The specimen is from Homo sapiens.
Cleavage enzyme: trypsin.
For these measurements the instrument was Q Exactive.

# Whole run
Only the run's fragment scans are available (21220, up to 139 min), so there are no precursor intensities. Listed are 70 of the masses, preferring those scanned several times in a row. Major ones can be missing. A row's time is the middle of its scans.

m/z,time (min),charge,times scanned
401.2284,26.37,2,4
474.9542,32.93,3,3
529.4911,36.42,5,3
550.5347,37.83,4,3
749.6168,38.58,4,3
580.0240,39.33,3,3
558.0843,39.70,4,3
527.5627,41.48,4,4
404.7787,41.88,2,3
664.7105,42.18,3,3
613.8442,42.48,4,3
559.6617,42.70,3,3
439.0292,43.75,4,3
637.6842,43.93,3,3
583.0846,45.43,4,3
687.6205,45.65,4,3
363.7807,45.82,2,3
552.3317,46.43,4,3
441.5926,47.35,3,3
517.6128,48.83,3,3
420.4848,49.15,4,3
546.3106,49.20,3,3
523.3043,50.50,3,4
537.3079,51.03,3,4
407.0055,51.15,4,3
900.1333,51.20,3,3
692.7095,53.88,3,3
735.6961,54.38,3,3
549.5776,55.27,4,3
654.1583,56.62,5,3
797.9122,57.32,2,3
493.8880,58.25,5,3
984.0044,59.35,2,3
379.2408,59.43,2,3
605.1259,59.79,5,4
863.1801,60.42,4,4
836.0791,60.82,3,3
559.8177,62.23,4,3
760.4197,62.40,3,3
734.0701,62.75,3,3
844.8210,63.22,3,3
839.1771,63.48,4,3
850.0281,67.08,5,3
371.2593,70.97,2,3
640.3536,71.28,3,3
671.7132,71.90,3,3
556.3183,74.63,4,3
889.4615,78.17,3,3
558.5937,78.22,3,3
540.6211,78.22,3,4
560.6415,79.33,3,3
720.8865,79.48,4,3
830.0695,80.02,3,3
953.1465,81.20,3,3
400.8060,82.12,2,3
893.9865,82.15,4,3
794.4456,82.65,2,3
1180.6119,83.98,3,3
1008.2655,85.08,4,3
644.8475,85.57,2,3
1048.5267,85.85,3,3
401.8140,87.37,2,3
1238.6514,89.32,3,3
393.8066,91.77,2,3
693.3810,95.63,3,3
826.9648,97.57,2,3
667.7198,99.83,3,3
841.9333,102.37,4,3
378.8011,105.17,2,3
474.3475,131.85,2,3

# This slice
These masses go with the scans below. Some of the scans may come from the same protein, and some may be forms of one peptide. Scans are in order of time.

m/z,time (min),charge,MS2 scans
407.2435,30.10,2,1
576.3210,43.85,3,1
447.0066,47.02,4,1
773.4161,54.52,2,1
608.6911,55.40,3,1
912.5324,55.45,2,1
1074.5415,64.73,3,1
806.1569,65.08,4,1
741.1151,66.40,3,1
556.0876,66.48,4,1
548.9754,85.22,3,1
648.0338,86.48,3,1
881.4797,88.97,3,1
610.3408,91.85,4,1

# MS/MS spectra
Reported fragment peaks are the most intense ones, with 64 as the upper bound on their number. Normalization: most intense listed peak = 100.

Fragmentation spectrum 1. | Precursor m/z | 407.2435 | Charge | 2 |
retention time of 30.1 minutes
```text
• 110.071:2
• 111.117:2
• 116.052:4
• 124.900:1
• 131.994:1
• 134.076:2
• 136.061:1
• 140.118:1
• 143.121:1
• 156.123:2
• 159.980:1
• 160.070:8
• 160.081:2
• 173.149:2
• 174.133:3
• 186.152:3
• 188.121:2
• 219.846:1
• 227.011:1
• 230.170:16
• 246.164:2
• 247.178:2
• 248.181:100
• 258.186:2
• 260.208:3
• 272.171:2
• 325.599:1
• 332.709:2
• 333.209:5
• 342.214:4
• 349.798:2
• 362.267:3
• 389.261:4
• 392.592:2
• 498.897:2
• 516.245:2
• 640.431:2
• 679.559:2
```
Top hit: unassigned

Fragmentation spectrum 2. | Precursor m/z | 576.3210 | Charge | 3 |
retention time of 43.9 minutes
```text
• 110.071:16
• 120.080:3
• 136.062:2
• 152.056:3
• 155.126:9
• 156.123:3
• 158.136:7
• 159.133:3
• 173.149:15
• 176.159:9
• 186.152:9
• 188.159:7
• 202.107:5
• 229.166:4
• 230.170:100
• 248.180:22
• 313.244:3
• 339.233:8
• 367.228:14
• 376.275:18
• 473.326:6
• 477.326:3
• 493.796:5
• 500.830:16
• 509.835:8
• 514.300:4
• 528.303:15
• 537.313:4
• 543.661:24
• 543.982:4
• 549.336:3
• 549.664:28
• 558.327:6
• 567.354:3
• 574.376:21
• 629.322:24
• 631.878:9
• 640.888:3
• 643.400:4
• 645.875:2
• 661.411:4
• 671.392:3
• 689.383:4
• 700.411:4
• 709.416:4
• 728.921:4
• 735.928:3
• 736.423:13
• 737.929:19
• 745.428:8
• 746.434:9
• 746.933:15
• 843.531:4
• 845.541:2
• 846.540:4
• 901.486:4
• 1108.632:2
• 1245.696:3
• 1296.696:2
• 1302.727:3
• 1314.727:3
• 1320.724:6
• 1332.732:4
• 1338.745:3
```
Top hit: [TMT6plex]-HFDK[TMT6plex]S[Phospho]PTK[TMT6plex]
Confidence: confident, 99%
Close rivals: none close
Source protein: S phase cyclin A-associated protein in the endoplasmic reticulum (SCAPER, Q9BY12)
Ion assignments: imm. H (110.07), imm. F (120.08), intact tag (230.17), a1 (339.23), b1 (367.23), y1 (376.28), y2 (477.33), b4 2+ (493.80), y5-H3PO4 2+ (500.83), b2 (514.30), b5-H3PO4 2+ (528.30), precursor-H3PO4 3+ (543.66), y3 (574.38), b3 (629.32), y7-H3PO4 2+ (631.88), y4-H3PO4 (643.40)

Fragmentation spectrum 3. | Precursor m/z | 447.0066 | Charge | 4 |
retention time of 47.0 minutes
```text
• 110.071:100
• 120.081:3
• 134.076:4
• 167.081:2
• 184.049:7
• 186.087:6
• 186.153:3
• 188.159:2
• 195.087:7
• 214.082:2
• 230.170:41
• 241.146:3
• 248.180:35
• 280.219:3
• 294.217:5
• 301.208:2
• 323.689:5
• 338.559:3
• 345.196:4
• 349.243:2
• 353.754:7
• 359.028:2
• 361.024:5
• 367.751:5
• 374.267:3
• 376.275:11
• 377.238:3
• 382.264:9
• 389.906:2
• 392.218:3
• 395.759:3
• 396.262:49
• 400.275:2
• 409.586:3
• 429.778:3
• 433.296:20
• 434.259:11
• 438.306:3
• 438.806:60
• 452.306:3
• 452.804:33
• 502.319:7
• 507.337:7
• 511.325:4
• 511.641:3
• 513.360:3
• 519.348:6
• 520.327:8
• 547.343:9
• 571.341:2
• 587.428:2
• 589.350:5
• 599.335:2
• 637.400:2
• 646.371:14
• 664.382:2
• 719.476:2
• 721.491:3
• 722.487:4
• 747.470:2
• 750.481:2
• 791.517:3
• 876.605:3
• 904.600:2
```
Top hit: [TMT6plex]-K[TMT6plex]FGLHGS[Phospho]SGK[TMT6plex]
Confidence: probable, 95%
Close rivals: [TMT6plex]-K[TMT6plex]FGLHGSS[Phospho]GK[TMT6plex] [unlikely, 5%]
The fragments leave the site open.
Source protein: Isoform 2 of Exocyst complex component 1 (EXOC1, Q9NV70-2)
Ion assignments, taking the likeliest candidate: imm. H (110.07), imm. F (120.08), int(HG) (195.09), intact tag (230.17), b1 2+ (294.22), y5-H3PO4 2+ (323.69), b2 2+ (367.75), y1 (376.28), y6-H3PO4 2+ (392.22), b3 2+ (396.26), y2 (433.30), b4 2+ (452.80), y3-H2O (502.32), y3 (520.33), b1 (587.43), y4-H3PO4 (589.35), y5-H3PO4 (646.37), b3 (791.52), a4 (876.61), b4 (904.60)

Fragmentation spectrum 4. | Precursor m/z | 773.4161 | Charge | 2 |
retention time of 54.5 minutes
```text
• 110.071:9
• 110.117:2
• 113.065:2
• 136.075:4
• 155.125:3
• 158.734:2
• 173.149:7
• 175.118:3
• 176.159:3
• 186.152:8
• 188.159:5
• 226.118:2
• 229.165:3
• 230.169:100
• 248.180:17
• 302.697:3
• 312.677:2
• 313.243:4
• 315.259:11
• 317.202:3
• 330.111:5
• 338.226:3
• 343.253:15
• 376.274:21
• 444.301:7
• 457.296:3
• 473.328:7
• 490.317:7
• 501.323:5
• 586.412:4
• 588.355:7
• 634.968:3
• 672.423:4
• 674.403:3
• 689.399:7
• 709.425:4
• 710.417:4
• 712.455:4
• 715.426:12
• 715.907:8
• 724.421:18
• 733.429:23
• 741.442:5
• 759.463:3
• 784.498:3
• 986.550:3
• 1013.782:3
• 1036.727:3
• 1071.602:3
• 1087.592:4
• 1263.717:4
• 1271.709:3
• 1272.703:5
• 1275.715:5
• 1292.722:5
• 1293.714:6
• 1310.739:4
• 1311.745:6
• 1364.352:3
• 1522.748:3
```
Top hit: [TMT6plex]-LTGSTSS[Phospho]LNK[TMT6plex]
Confidence: probable, 85%
Close rivals: [TMT6plex]-LTGSTS[Phospho]SLNK[TMT6plex] [unlikely, 10%]
The fragments leave the site open.
Source protein: Isoform 2 of Exocyst complex component 1 (EXOC1, Q9NV70-2) (or a close relative)
Ion assignments, taking the likeliest candidate: intact tag (230.17), a1 (315.26), b1 (343.25), y1 (376.27), b2 (444.30), a3 (473.33), y2 (490.32), b3 (501.32), b4 (588.36), y4-H3PO4 (672.42), b5 (689.40), precursor-H3PO4 2+ (724.42)

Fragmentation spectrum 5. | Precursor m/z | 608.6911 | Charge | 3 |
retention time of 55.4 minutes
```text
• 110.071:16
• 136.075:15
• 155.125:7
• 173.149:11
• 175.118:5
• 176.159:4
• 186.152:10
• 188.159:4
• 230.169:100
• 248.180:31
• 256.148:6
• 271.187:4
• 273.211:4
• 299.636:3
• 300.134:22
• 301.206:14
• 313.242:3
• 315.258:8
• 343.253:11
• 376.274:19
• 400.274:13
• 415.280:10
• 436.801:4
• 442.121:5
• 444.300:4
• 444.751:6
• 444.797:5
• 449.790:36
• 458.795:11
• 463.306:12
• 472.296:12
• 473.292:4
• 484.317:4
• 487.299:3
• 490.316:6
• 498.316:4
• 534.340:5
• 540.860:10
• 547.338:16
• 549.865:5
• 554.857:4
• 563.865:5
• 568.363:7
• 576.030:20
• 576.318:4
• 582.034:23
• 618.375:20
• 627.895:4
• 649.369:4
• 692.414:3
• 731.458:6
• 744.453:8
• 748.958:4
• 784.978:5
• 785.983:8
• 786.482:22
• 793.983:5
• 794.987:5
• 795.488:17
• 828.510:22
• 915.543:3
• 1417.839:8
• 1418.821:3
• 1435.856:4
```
Top hit: [TMT6plex]-LEK[TMT6plex]S[Phospho]PLAGNK[TMT6plex]
Confidence: confident, 99%
Close rivals: none close
Source protein: Lysine-specific demethylase PHF2 (PHF2, O75151)
Ion assignments: intact tag (230.17), a1 (315.26), b1 (343.25), y1 (376.27), b3 2+ (415.28), a2 (444.30), b4-H3PO4 2+ (449.79), b2 (472.30), y2-NH3 (473.29), y2 (490.32), b5-H3PO4 2+ (498.32), y3 (547.34), b6-H3PO4 2+ (554.86), precursor-H3PO4 3+ (576.03), y4 (618.38), y8-H3PO4 2+ (627.90), y9-H3PO4 2+ (692.41), y5 (731.46), y6 (828.51)

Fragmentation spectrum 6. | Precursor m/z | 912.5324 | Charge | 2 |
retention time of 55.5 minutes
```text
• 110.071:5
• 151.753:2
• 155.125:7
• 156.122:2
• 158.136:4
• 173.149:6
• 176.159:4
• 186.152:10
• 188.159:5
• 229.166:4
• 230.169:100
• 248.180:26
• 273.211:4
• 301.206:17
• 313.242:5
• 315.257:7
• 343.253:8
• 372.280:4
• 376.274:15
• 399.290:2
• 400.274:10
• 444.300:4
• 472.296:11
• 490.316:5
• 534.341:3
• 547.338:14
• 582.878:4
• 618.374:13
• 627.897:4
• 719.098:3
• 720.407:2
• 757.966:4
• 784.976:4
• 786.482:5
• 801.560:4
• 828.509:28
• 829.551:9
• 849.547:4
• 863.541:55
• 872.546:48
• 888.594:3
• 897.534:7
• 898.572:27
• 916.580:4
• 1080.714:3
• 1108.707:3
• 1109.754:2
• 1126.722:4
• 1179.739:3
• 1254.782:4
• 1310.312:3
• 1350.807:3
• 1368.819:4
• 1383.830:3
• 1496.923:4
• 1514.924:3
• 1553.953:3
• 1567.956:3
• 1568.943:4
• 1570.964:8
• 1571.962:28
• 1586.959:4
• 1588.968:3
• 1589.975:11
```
The same neutral mass as scan 5, in a different charge state and at about the same time. Shared peaks include scan 5's b1, b2, y1, y2, y3, y4 and y6.
Top hit: [TMT6plex]-LEK[TMT6plex]S[Phospho]PLAGNK[TMT6plex]
Confidence: confident, 99%
Close rivals: none close
Source protein: Lysine-specific demethylase PHF2 (PHF2, O75151)
Ion assignments: intact tag (230.17), a1 (315.26), b1 (343.25), y1 (376.27), a2 (444.30), b2 (472.30), y2 (490.32), y3 (547.34), y4 (618.37), y8-H3PO4 2+ (627.90), a3 (801.56), y6 (828.51), b3 (829.55), precursor-H3PO4 2+ (863.54), y7-H3PO4 (897.53), b4-H3PO4 (898.57), b6-H3PO4 (1108.71), b7-H3PO4 (1179.74), y8-H3PO4 (1254.78), b9-H3PO4 (1350.81), y9-H3PO4 (1383.83)

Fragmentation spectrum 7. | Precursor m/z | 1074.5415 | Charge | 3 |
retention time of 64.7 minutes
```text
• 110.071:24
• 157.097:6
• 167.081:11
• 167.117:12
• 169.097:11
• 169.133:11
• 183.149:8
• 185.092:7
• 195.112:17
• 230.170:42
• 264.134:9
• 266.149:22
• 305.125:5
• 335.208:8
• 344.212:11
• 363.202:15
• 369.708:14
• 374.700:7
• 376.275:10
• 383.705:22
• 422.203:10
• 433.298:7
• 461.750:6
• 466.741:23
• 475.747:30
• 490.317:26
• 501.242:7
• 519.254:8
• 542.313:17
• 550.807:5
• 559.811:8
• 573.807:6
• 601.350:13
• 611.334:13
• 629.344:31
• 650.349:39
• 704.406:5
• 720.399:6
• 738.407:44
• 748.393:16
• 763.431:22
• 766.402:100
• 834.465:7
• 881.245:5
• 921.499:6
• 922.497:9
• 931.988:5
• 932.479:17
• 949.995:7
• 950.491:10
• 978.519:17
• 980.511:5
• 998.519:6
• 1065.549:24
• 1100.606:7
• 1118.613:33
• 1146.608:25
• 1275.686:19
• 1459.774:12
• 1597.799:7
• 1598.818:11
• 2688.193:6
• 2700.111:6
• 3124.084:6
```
Top hit: [TMT6plex]-GGPTSHPSPVPPPASS[Phospho]PSPLSGSALC[Carbamidomethyl]GGK[TMT6plex]
Confidence: likely, 75%
Close rivals: [TMT6plex]-GGPTSHPSPVPPPAS[Phospho]SPSPLSGSALC[Carbamidomethyl]GGK[TMT6plex] [unlikely, 15%]; [TMT6plex]-GGPTSHPSPVPPPASSPS[Phospho]PLSGSALC[Carbamidomethyl]GGK[TMT6plex] [unlikely, 5%]
The fragments leave the site open.
Source protein: Transcription initiation factor TFIID subunit 6 (TAF6, P49848)
Ion assignments, taking the likeliest candidate: imm. H (110.07), int(PS-CO) (157.10), int(PS-H2O) (167.08), int(PP-CO) (167.12), int(PA) (169.10), int(PS) (185.09), int(PP) (195.11), intact tag (230.17), int(PPA) (266.15), b2 (344.21), int(PPPA) (363.20), b6-H2O 2+ (374.70), y1 (376.28), b6 2+ (383.71), y2 (433.30), b8-H2O 2+ (466.74), b8 2+ (475.75), y3 (490.32), b4 (542.31), b10 2+ (573.81), a5 (601.35), b5-H2O (611.33), b5 (629.34), y4 (650.35), a6 (738.41), b6-H2O (748.39), y5 (763.43), b6 (766.40), y6 (834.47), y7 (921.50), a8 (922.50), b8-H2O (932.48), b8 (950.49), y8 (978.52), y9 (1065.55), a10 (1118.61), b10 (1146.61), y11 (1275.69), y13 (1459.77)

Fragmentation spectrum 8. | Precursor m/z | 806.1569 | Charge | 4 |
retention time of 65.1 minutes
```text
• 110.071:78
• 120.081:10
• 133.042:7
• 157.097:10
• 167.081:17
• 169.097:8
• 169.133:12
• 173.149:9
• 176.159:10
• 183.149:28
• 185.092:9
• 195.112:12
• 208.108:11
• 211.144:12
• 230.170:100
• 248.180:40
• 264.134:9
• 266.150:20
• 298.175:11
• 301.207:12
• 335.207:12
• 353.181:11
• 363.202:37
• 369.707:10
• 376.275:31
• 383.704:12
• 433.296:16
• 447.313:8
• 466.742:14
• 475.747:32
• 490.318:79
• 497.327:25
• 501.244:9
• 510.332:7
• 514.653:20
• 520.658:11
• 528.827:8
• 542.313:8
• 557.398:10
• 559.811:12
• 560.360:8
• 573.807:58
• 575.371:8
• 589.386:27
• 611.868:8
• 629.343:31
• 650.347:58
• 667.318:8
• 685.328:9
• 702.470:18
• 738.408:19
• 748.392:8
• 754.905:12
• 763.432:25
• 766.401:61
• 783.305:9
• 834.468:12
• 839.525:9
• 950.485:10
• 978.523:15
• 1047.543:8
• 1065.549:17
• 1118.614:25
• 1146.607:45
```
Top hit: [TMT6plex]-GGPTSHPSPVPPPASSPS[Phospho]PLSGSALC[Carbamidomethyl]GGK[TMT6plex]
Confidence: possible, 45%
Close rivals: [TMT6plex]-GGPTSHPSPVPPPASS[Phospho]PSPLSGSALC[Carbamidomethyl]GGK[TMT6plex] [possible, 45%]; [TMT6plex]-GGPTSHPSPVPPPAS[Phospho]SPSPLSGSALC[Carbamidomethyl]GGK[TMT6plex] [unlikely, 10%]
The fragments leave the site open.
Source protein: Transcription initiation factor TFIID subunit 6 (TAF6, P49848)
Ion assignments, taking the likeliest candidate: imm. H (110.07), imm. C(cam) (133.04), int(PS-CO) (157.10), int(PS-H2O) (167.08), int(PA) (169.10), int(PL-CO) (183.15), int(PS) (185.09), int(PP) (195.11), int(PL) (211.14), intact tag (230.17), int(PPA) (266.15), int(PLS) (298.18), int(PPAS) (353.18), int(PPPA) (363.20), y1 (376.28), b6 2+ (383.70), y2 (433.30), b8-H2O 2+ (466.74), b8 2+ (475.75), y3 (490.32), b4 (542.31), b10 2+ (573.81), b5 (629.34), y4 (650.35), a6 (738.41), b6-H2O (748.39), b14 2+ (754.91), y5 (763.43), b6 (766.40), y6 (834.47), b8 (950.49), y8 (978.52), b9 (1047.54), y9 (1065.55), a10 (1118.61), b10 (1146.61)

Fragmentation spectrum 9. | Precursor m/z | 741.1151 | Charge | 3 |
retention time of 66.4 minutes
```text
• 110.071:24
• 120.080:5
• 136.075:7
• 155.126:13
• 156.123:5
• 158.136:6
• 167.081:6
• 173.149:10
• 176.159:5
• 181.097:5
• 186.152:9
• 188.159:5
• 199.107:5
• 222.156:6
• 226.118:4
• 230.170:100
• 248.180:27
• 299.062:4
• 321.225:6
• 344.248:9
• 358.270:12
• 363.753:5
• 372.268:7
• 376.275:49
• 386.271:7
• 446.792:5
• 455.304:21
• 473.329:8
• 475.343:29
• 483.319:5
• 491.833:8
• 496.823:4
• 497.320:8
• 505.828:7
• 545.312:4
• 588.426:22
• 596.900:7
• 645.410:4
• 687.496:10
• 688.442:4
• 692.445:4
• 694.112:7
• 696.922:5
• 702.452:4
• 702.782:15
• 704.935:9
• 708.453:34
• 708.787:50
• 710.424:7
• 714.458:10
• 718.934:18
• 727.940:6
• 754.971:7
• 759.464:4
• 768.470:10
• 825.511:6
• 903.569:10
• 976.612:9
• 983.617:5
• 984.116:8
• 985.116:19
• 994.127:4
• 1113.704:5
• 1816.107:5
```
Top hit: [TMT6plex]-RK[TMT6plex]PS[Phospho]TPLSEVIVK[TMT6plex]
Confidence: probable, 95%
Close rivals: [TMT6plex]-RK[TMT6plex]PST[Phospho]PLSEVIVK[TMT6plex] [unlikely, 5%]
The fragments leave the site open.
Source protein: DNA topoisomerase 2-binding protein 1 (TOPBP1, Q92547)
Ion assignments, taking the likeliest candidate: intact tag (230.17), y4 2+ (344.25), b2-NH3 2+ (363.75), b2 2+ (372.27), y1 (376.28), b1 (386.27), b4-H3PO4 2+ (455.30), y2 (475.34), b5-H3PO4 2+ (505.83), y3 (588.43), y4 (687.50), precursor-H3PO4 3+ (708.45), precursor-H3PO4 3+ isotope (708.79), b9-H3PO4 2+ (718.93), b10-H3PO4 2+ (768.47), y6 (903.57), y8 (1113.70)

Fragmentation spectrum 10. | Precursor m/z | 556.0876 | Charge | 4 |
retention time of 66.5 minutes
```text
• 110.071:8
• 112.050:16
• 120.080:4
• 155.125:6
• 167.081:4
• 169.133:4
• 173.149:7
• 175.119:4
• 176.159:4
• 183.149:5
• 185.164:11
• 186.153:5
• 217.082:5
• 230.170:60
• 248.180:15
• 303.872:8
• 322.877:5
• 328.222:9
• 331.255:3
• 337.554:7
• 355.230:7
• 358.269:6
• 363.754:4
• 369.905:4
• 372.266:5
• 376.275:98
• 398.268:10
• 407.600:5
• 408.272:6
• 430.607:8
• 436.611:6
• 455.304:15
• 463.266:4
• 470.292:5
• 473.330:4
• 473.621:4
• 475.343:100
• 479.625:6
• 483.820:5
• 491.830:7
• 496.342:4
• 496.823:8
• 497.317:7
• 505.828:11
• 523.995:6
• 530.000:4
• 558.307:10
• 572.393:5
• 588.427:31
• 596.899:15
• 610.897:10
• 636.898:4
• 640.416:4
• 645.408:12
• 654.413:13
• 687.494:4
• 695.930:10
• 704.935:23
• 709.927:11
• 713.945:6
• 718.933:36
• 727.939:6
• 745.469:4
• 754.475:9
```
Same neutral mass as scan 9, in a different charge state and at about the same time. Recurring here: that scan's b2 2+, y1, y2, y3 and y4.
Top hit: [TMT6plex]-RK[TMT6plex]PS[Phospho]TPLSEVIVK[TMT6plex]
Confidence: probable, 85%
Close rivals: [TMT6plex]-RK[TMT6plex]PST[Phospho]PLSEVIVK[TMT6plex] [unlikely, 15%]
The fragments leave the site open.
Source protein: DNA topoisomerase 2-binding protein 1 (TOPBP1, Q92547)
Ion assignments, taking the likeliest candidate: int(SE) (217.08), intact tag (230.17), b2-NH3 2+ (363.75), b2 2+ (372.27), y1 (376.28), b4-H3PO4 2+ (455.30), y2 (475.34), b5-H3PO4 2+ (505.83), y3 (588.43), b7-H3PO4 2+ (610.90), b8-H3PO4 2+ (654.41), y4 (687.49), b9-H3PO4 2+ (718.93)

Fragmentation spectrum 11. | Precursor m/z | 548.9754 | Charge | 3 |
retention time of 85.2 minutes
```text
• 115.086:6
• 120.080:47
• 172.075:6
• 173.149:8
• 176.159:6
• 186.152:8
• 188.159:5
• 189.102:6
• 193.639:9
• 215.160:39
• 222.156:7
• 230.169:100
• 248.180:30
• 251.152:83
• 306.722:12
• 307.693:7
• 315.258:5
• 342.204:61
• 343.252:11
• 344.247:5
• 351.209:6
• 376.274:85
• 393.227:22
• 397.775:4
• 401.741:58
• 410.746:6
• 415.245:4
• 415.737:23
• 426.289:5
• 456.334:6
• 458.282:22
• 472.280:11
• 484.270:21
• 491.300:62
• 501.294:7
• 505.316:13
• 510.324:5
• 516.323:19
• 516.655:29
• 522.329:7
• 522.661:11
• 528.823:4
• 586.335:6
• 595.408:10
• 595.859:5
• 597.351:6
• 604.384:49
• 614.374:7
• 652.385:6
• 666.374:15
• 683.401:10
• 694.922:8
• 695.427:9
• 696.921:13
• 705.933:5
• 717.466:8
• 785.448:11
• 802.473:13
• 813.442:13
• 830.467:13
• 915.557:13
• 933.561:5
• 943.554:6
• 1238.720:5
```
Top hit: [TMT6plex]-RDLS[Phospho]FLLDK[TMT6plex]
Confidence: confident, 99%
Close rivals: none close
Source protein: Lysine-specific demethylase PHF2 (PHF2, O75151)
Ion assignments: imm. F (120.08), b1 2+ (193.64), intact tag (230.17), b2 2+ (251.15), b3 2+ (307.69), b4-H3PO4 2+ (342.20), y1 (376.27), b5-H3PO4 2+ (415.74), b6-H3PO4 2+ (472.28), b2-NH3 (484.27), y2 (491.30), b2 (501.29), b7-H3PO4 2+ (528.82), b8-H3PO4 2+ (586.34), b3-NH3 (597.35), y3 (604.38), b3 (614.37), b4-H3PO4 (683.40), y4 (717.47), b5-H3PO4 (830.47), y6-H3PO4 (933.56), b6-H3PO4 (943.55)

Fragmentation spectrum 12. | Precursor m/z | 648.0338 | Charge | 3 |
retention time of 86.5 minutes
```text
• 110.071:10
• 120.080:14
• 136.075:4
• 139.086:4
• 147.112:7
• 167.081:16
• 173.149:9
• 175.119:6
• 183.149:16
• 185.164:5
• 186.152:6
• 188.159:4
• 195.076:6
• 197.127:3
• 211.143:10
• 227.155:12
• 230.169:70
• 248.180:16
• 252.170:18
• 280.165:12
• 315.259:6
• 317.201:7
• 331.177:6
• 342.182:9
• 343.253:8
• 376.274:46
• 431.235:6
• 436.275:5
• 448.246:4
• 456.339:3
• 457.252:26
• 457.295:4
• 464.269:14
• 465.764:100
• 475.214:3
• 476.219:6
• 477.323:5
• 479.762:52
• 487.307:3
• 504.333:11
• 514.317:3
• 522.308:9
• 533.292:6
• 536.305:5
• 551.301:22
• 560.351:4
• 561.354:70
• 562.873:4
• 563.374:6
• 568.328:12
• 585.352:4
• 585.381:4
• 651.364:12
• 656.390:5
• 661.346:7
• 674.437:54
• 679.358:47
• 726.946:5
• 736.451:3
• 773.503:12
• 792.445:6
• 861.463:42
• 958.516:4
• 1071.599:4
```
Top hit: [TMT6plex]-SFSQLS[Phospho]PLVLGQK[TMT6plex]
Confidence: confident, 99%
Close rivals: none close
Source protein: PR domain zinc finger protein 8 (PRDM8, Q9NQV8)
Ion assignments: imm. F (120.08), int(PL-CO) (183.15), int(PL) (211.14), intact tag (230.17), b1 (317.20), y1 (376.27), a2 (436.28), b2 (464.27), y2-NH3 (487.31), y2 (504.33), b3-H2O (533.29), b3 (551.30), y3 (561.35), a4 (651.36), b4-H2O (661.35), y4 (674.44), b4 (679.36), y5 (773.50), b5 (792.45), b6-H3PO4 (861.46), b7-H3PO4 (958.52), b8-H3PO4 (1071.60)

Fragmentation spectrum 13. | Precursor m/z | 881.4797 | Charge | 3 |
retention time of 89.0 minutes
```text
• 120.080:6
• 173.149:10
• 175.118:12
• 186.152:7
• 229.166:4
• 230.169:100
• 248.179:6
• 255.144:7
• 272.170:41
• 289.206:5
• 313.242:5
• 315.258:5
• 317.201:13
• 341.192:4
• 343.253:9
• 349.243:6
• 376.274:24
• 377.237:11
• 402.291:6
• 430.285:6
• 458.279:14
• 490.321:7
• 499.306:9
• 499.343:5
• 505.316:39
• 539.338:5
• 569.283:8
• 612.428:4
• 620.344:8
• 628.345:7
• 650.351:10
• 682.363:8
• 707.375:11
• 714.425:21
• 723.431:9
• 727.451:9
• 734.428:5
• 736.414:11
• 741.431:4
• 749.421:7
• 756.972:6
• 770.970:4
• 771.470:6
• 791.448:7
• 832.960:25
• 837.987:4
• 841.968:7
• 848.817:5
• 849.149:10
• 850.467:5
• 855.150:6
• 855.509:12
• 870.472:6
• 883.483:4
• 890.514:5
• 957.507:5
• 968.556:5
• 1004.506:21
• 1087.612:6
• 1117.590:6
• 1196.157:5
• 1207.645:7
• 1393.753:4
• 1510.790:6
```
Top hit: [TMT6plex]-SLS[Phospho]ELESLK[TMT6plex]LPAESNEK[TMT6plex] as its M+1 isotope
Confidence: likely, 70%
Close rivals: none close
Source protein: Oxysterol-binding protein 1 (OSBP, P22059), if the peptide is right
Ion assignments: intact tag (230.17), a1 (289.21), b1 (317.20), y1 (376.27), a2 (402.29), b2 (430.29), b3-H3PO4 (499.31), y2 (505.32), a3 (569.28), b4-H3PO4 (628.35), b9-H3PO4 2+ (714.43), b5-H3PO4 (741.43), b10-H3PO4 2+ (770.97), b10-H3PO4 2+ isotope (771.47), b6-H3PO4 (870.47), b7-H3PO4 (957.51)

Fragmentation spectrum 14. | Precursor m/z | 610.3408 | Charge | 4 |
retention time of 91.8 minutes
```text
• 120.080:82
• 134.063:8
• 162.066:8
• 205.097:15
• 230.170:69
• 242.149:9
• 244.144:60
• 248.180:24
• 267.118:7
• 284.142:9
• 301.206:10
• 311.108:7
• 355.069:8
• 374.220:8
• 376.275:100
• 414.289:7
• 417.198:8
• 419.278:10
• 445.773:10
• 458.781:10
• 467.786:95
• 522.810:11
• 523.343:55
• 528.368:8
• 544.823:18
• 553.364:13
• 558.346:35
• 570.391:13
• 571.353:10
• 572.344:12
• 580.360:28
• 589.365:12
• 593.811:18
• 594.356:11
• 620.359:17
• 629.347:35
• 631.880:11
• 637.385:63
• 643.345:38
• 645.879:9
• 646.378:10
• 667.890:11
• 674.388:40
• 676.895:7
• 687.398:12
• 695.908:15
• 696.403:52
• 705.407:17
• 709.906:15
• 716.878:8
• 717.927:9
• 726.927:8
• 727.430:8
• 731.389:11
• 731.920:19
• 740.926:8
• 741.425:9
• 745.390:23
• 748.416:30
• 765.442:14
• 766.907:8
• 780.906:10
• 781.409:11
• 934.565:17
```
Top hit: [TMT6plex]-ALRPPTS[Phospho]PGVFGALQNFK[TMT6plex]
Confidence: likely, 80%
Close rivals: [TMT6plex]-ALRPPT[Phospho]SPGVFGALQNFK[TMT6plex] [unlikely, 15%]
The fragments leave the site open.
Source protein: Lysine-specific demethylase PHF2 (PHF2, O75151)
Ion assignments, taking the likeliest candidate: imm. F (120.08), int(FG) (205.10), intact tag (230.17), int(LQ) (242.15), b1 (301.21), y1 (376.28), b2 (414.29), b7-H3PO4 2+ (467.79), y2 (523.34), b9-H3PO4 2+ (544.82), b3-NH3 (553.36), b3 (570.39), b9 2+ (593.81), b10-H3PO4 2+ (594.36), y3-NH3 (620.36), y3 (637.39), b10 2+ (643.35), b11-H3PO4 2+ (667.89), b12-H3PO4 2+ (696.40), b11 2+ (716.88), b13-H3PO4 2+ (731.92), b12 2+ (745.39), y4-NH3 (748.42), y4 (765.44), b13 2+ (780.91), b13 2+ isotope (781.41), b7-H3PO4 (934.57)

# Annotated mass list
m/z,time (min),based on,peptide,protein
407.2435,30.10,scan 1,unassigned,-
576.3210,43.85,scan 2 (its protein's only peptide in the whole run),[TMT6plex]-HFDK[TMT6plex]S[Phospho]PTK[TMT6plex],SCAPER (rests on one peptide)
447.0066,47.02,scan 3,[TMT6plex]-K[TMT6plex]FGLHGS[Phospho]SGK[TMT6plex] (site uncertain),EXOC1
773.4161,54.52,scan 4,[TMT6plex]-LTGSTSS[Phospho]LNK[TMT6plex] (site uncertain),EXOC1 (or a close relative)
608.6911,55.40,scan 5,[TMT6plex]-LEK[TMT6plex]S[Phospho]PLAGNK[TMT6plex],PHF2
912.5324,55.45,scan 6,[TMT6plex]-LEK[TMT6plex]S[Phospho]PLAGNK[TMT6plex],PHF2
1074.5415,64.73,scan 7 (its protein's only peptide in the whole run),[TMT6plex]-GGPTSHPSPVPPPASS[Phospho]PSPLSGSALC[Carbamidomethyl]GGK[TMT6plex] (site uncertain),TAF6 (rests on one peptide)
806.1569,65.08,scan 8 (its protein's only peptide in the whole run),[TMT6plex]-GGPTSHPSPVPPPASSPS[Phospho]PLSGSALC[Carbamidomethyl]GGK[TMT6plex] (site uncertain),TAF6 (rests on one peptide)
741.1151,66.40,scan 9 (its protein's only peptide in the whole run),[TMT6plex]-RK[TMT6plex]PS[Phospho]TPLSEVIVK[TMT6plex] (site uncertain),TOPBP1 (rests on one peptide)
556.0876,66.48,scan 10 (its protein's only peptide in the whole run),[TMT6plex]-RK[TMT6plex]PS[Phospho]TPLSEVIVK[TMT6plex] (site uncertain),TOPBP1 (rests on one peptide)
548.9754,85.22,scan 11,[TMT6plex]-RDLS[Phospho]FLLDK[TMT6plex],PHF2
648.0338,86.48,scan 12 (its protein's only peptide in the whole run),[TMT6plex]-SFSQLS[Phospho]PLVLGQK[TMT6plex],PRDM8 (rests on one peptide)
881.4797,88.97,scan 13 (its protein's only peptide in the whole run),[TMT6plex]-SLS[Phospho]ELESLK[TMT6plex]LPAESNEK[TMT6plex] as its M+1 isotope (uncertain),"OSBP, if the peptide is right (rests on one peptide)"
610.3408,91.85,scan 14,[TMT6plex]-ALRPPTS[Phospho]PGVFGALQNFK[TMT6plex] (site uncertain),PHF2

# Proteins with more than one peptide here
- Scans 3 and 4: 2 peptides of Isoform 2 of Exocyst complex component 1 (EXOC1, Q9NV70-2). These scans cover residues 442-461 of its 879 residues. 1 of the peptides could also come from a close relative.
- Scans 5, 6, 11 and 14: 3 peptides of Lysine-specific demethylase PHF2 (PHF2, O75151). These scans cover residues 622-631, 649-666 and 702-710 of its 1096 residues.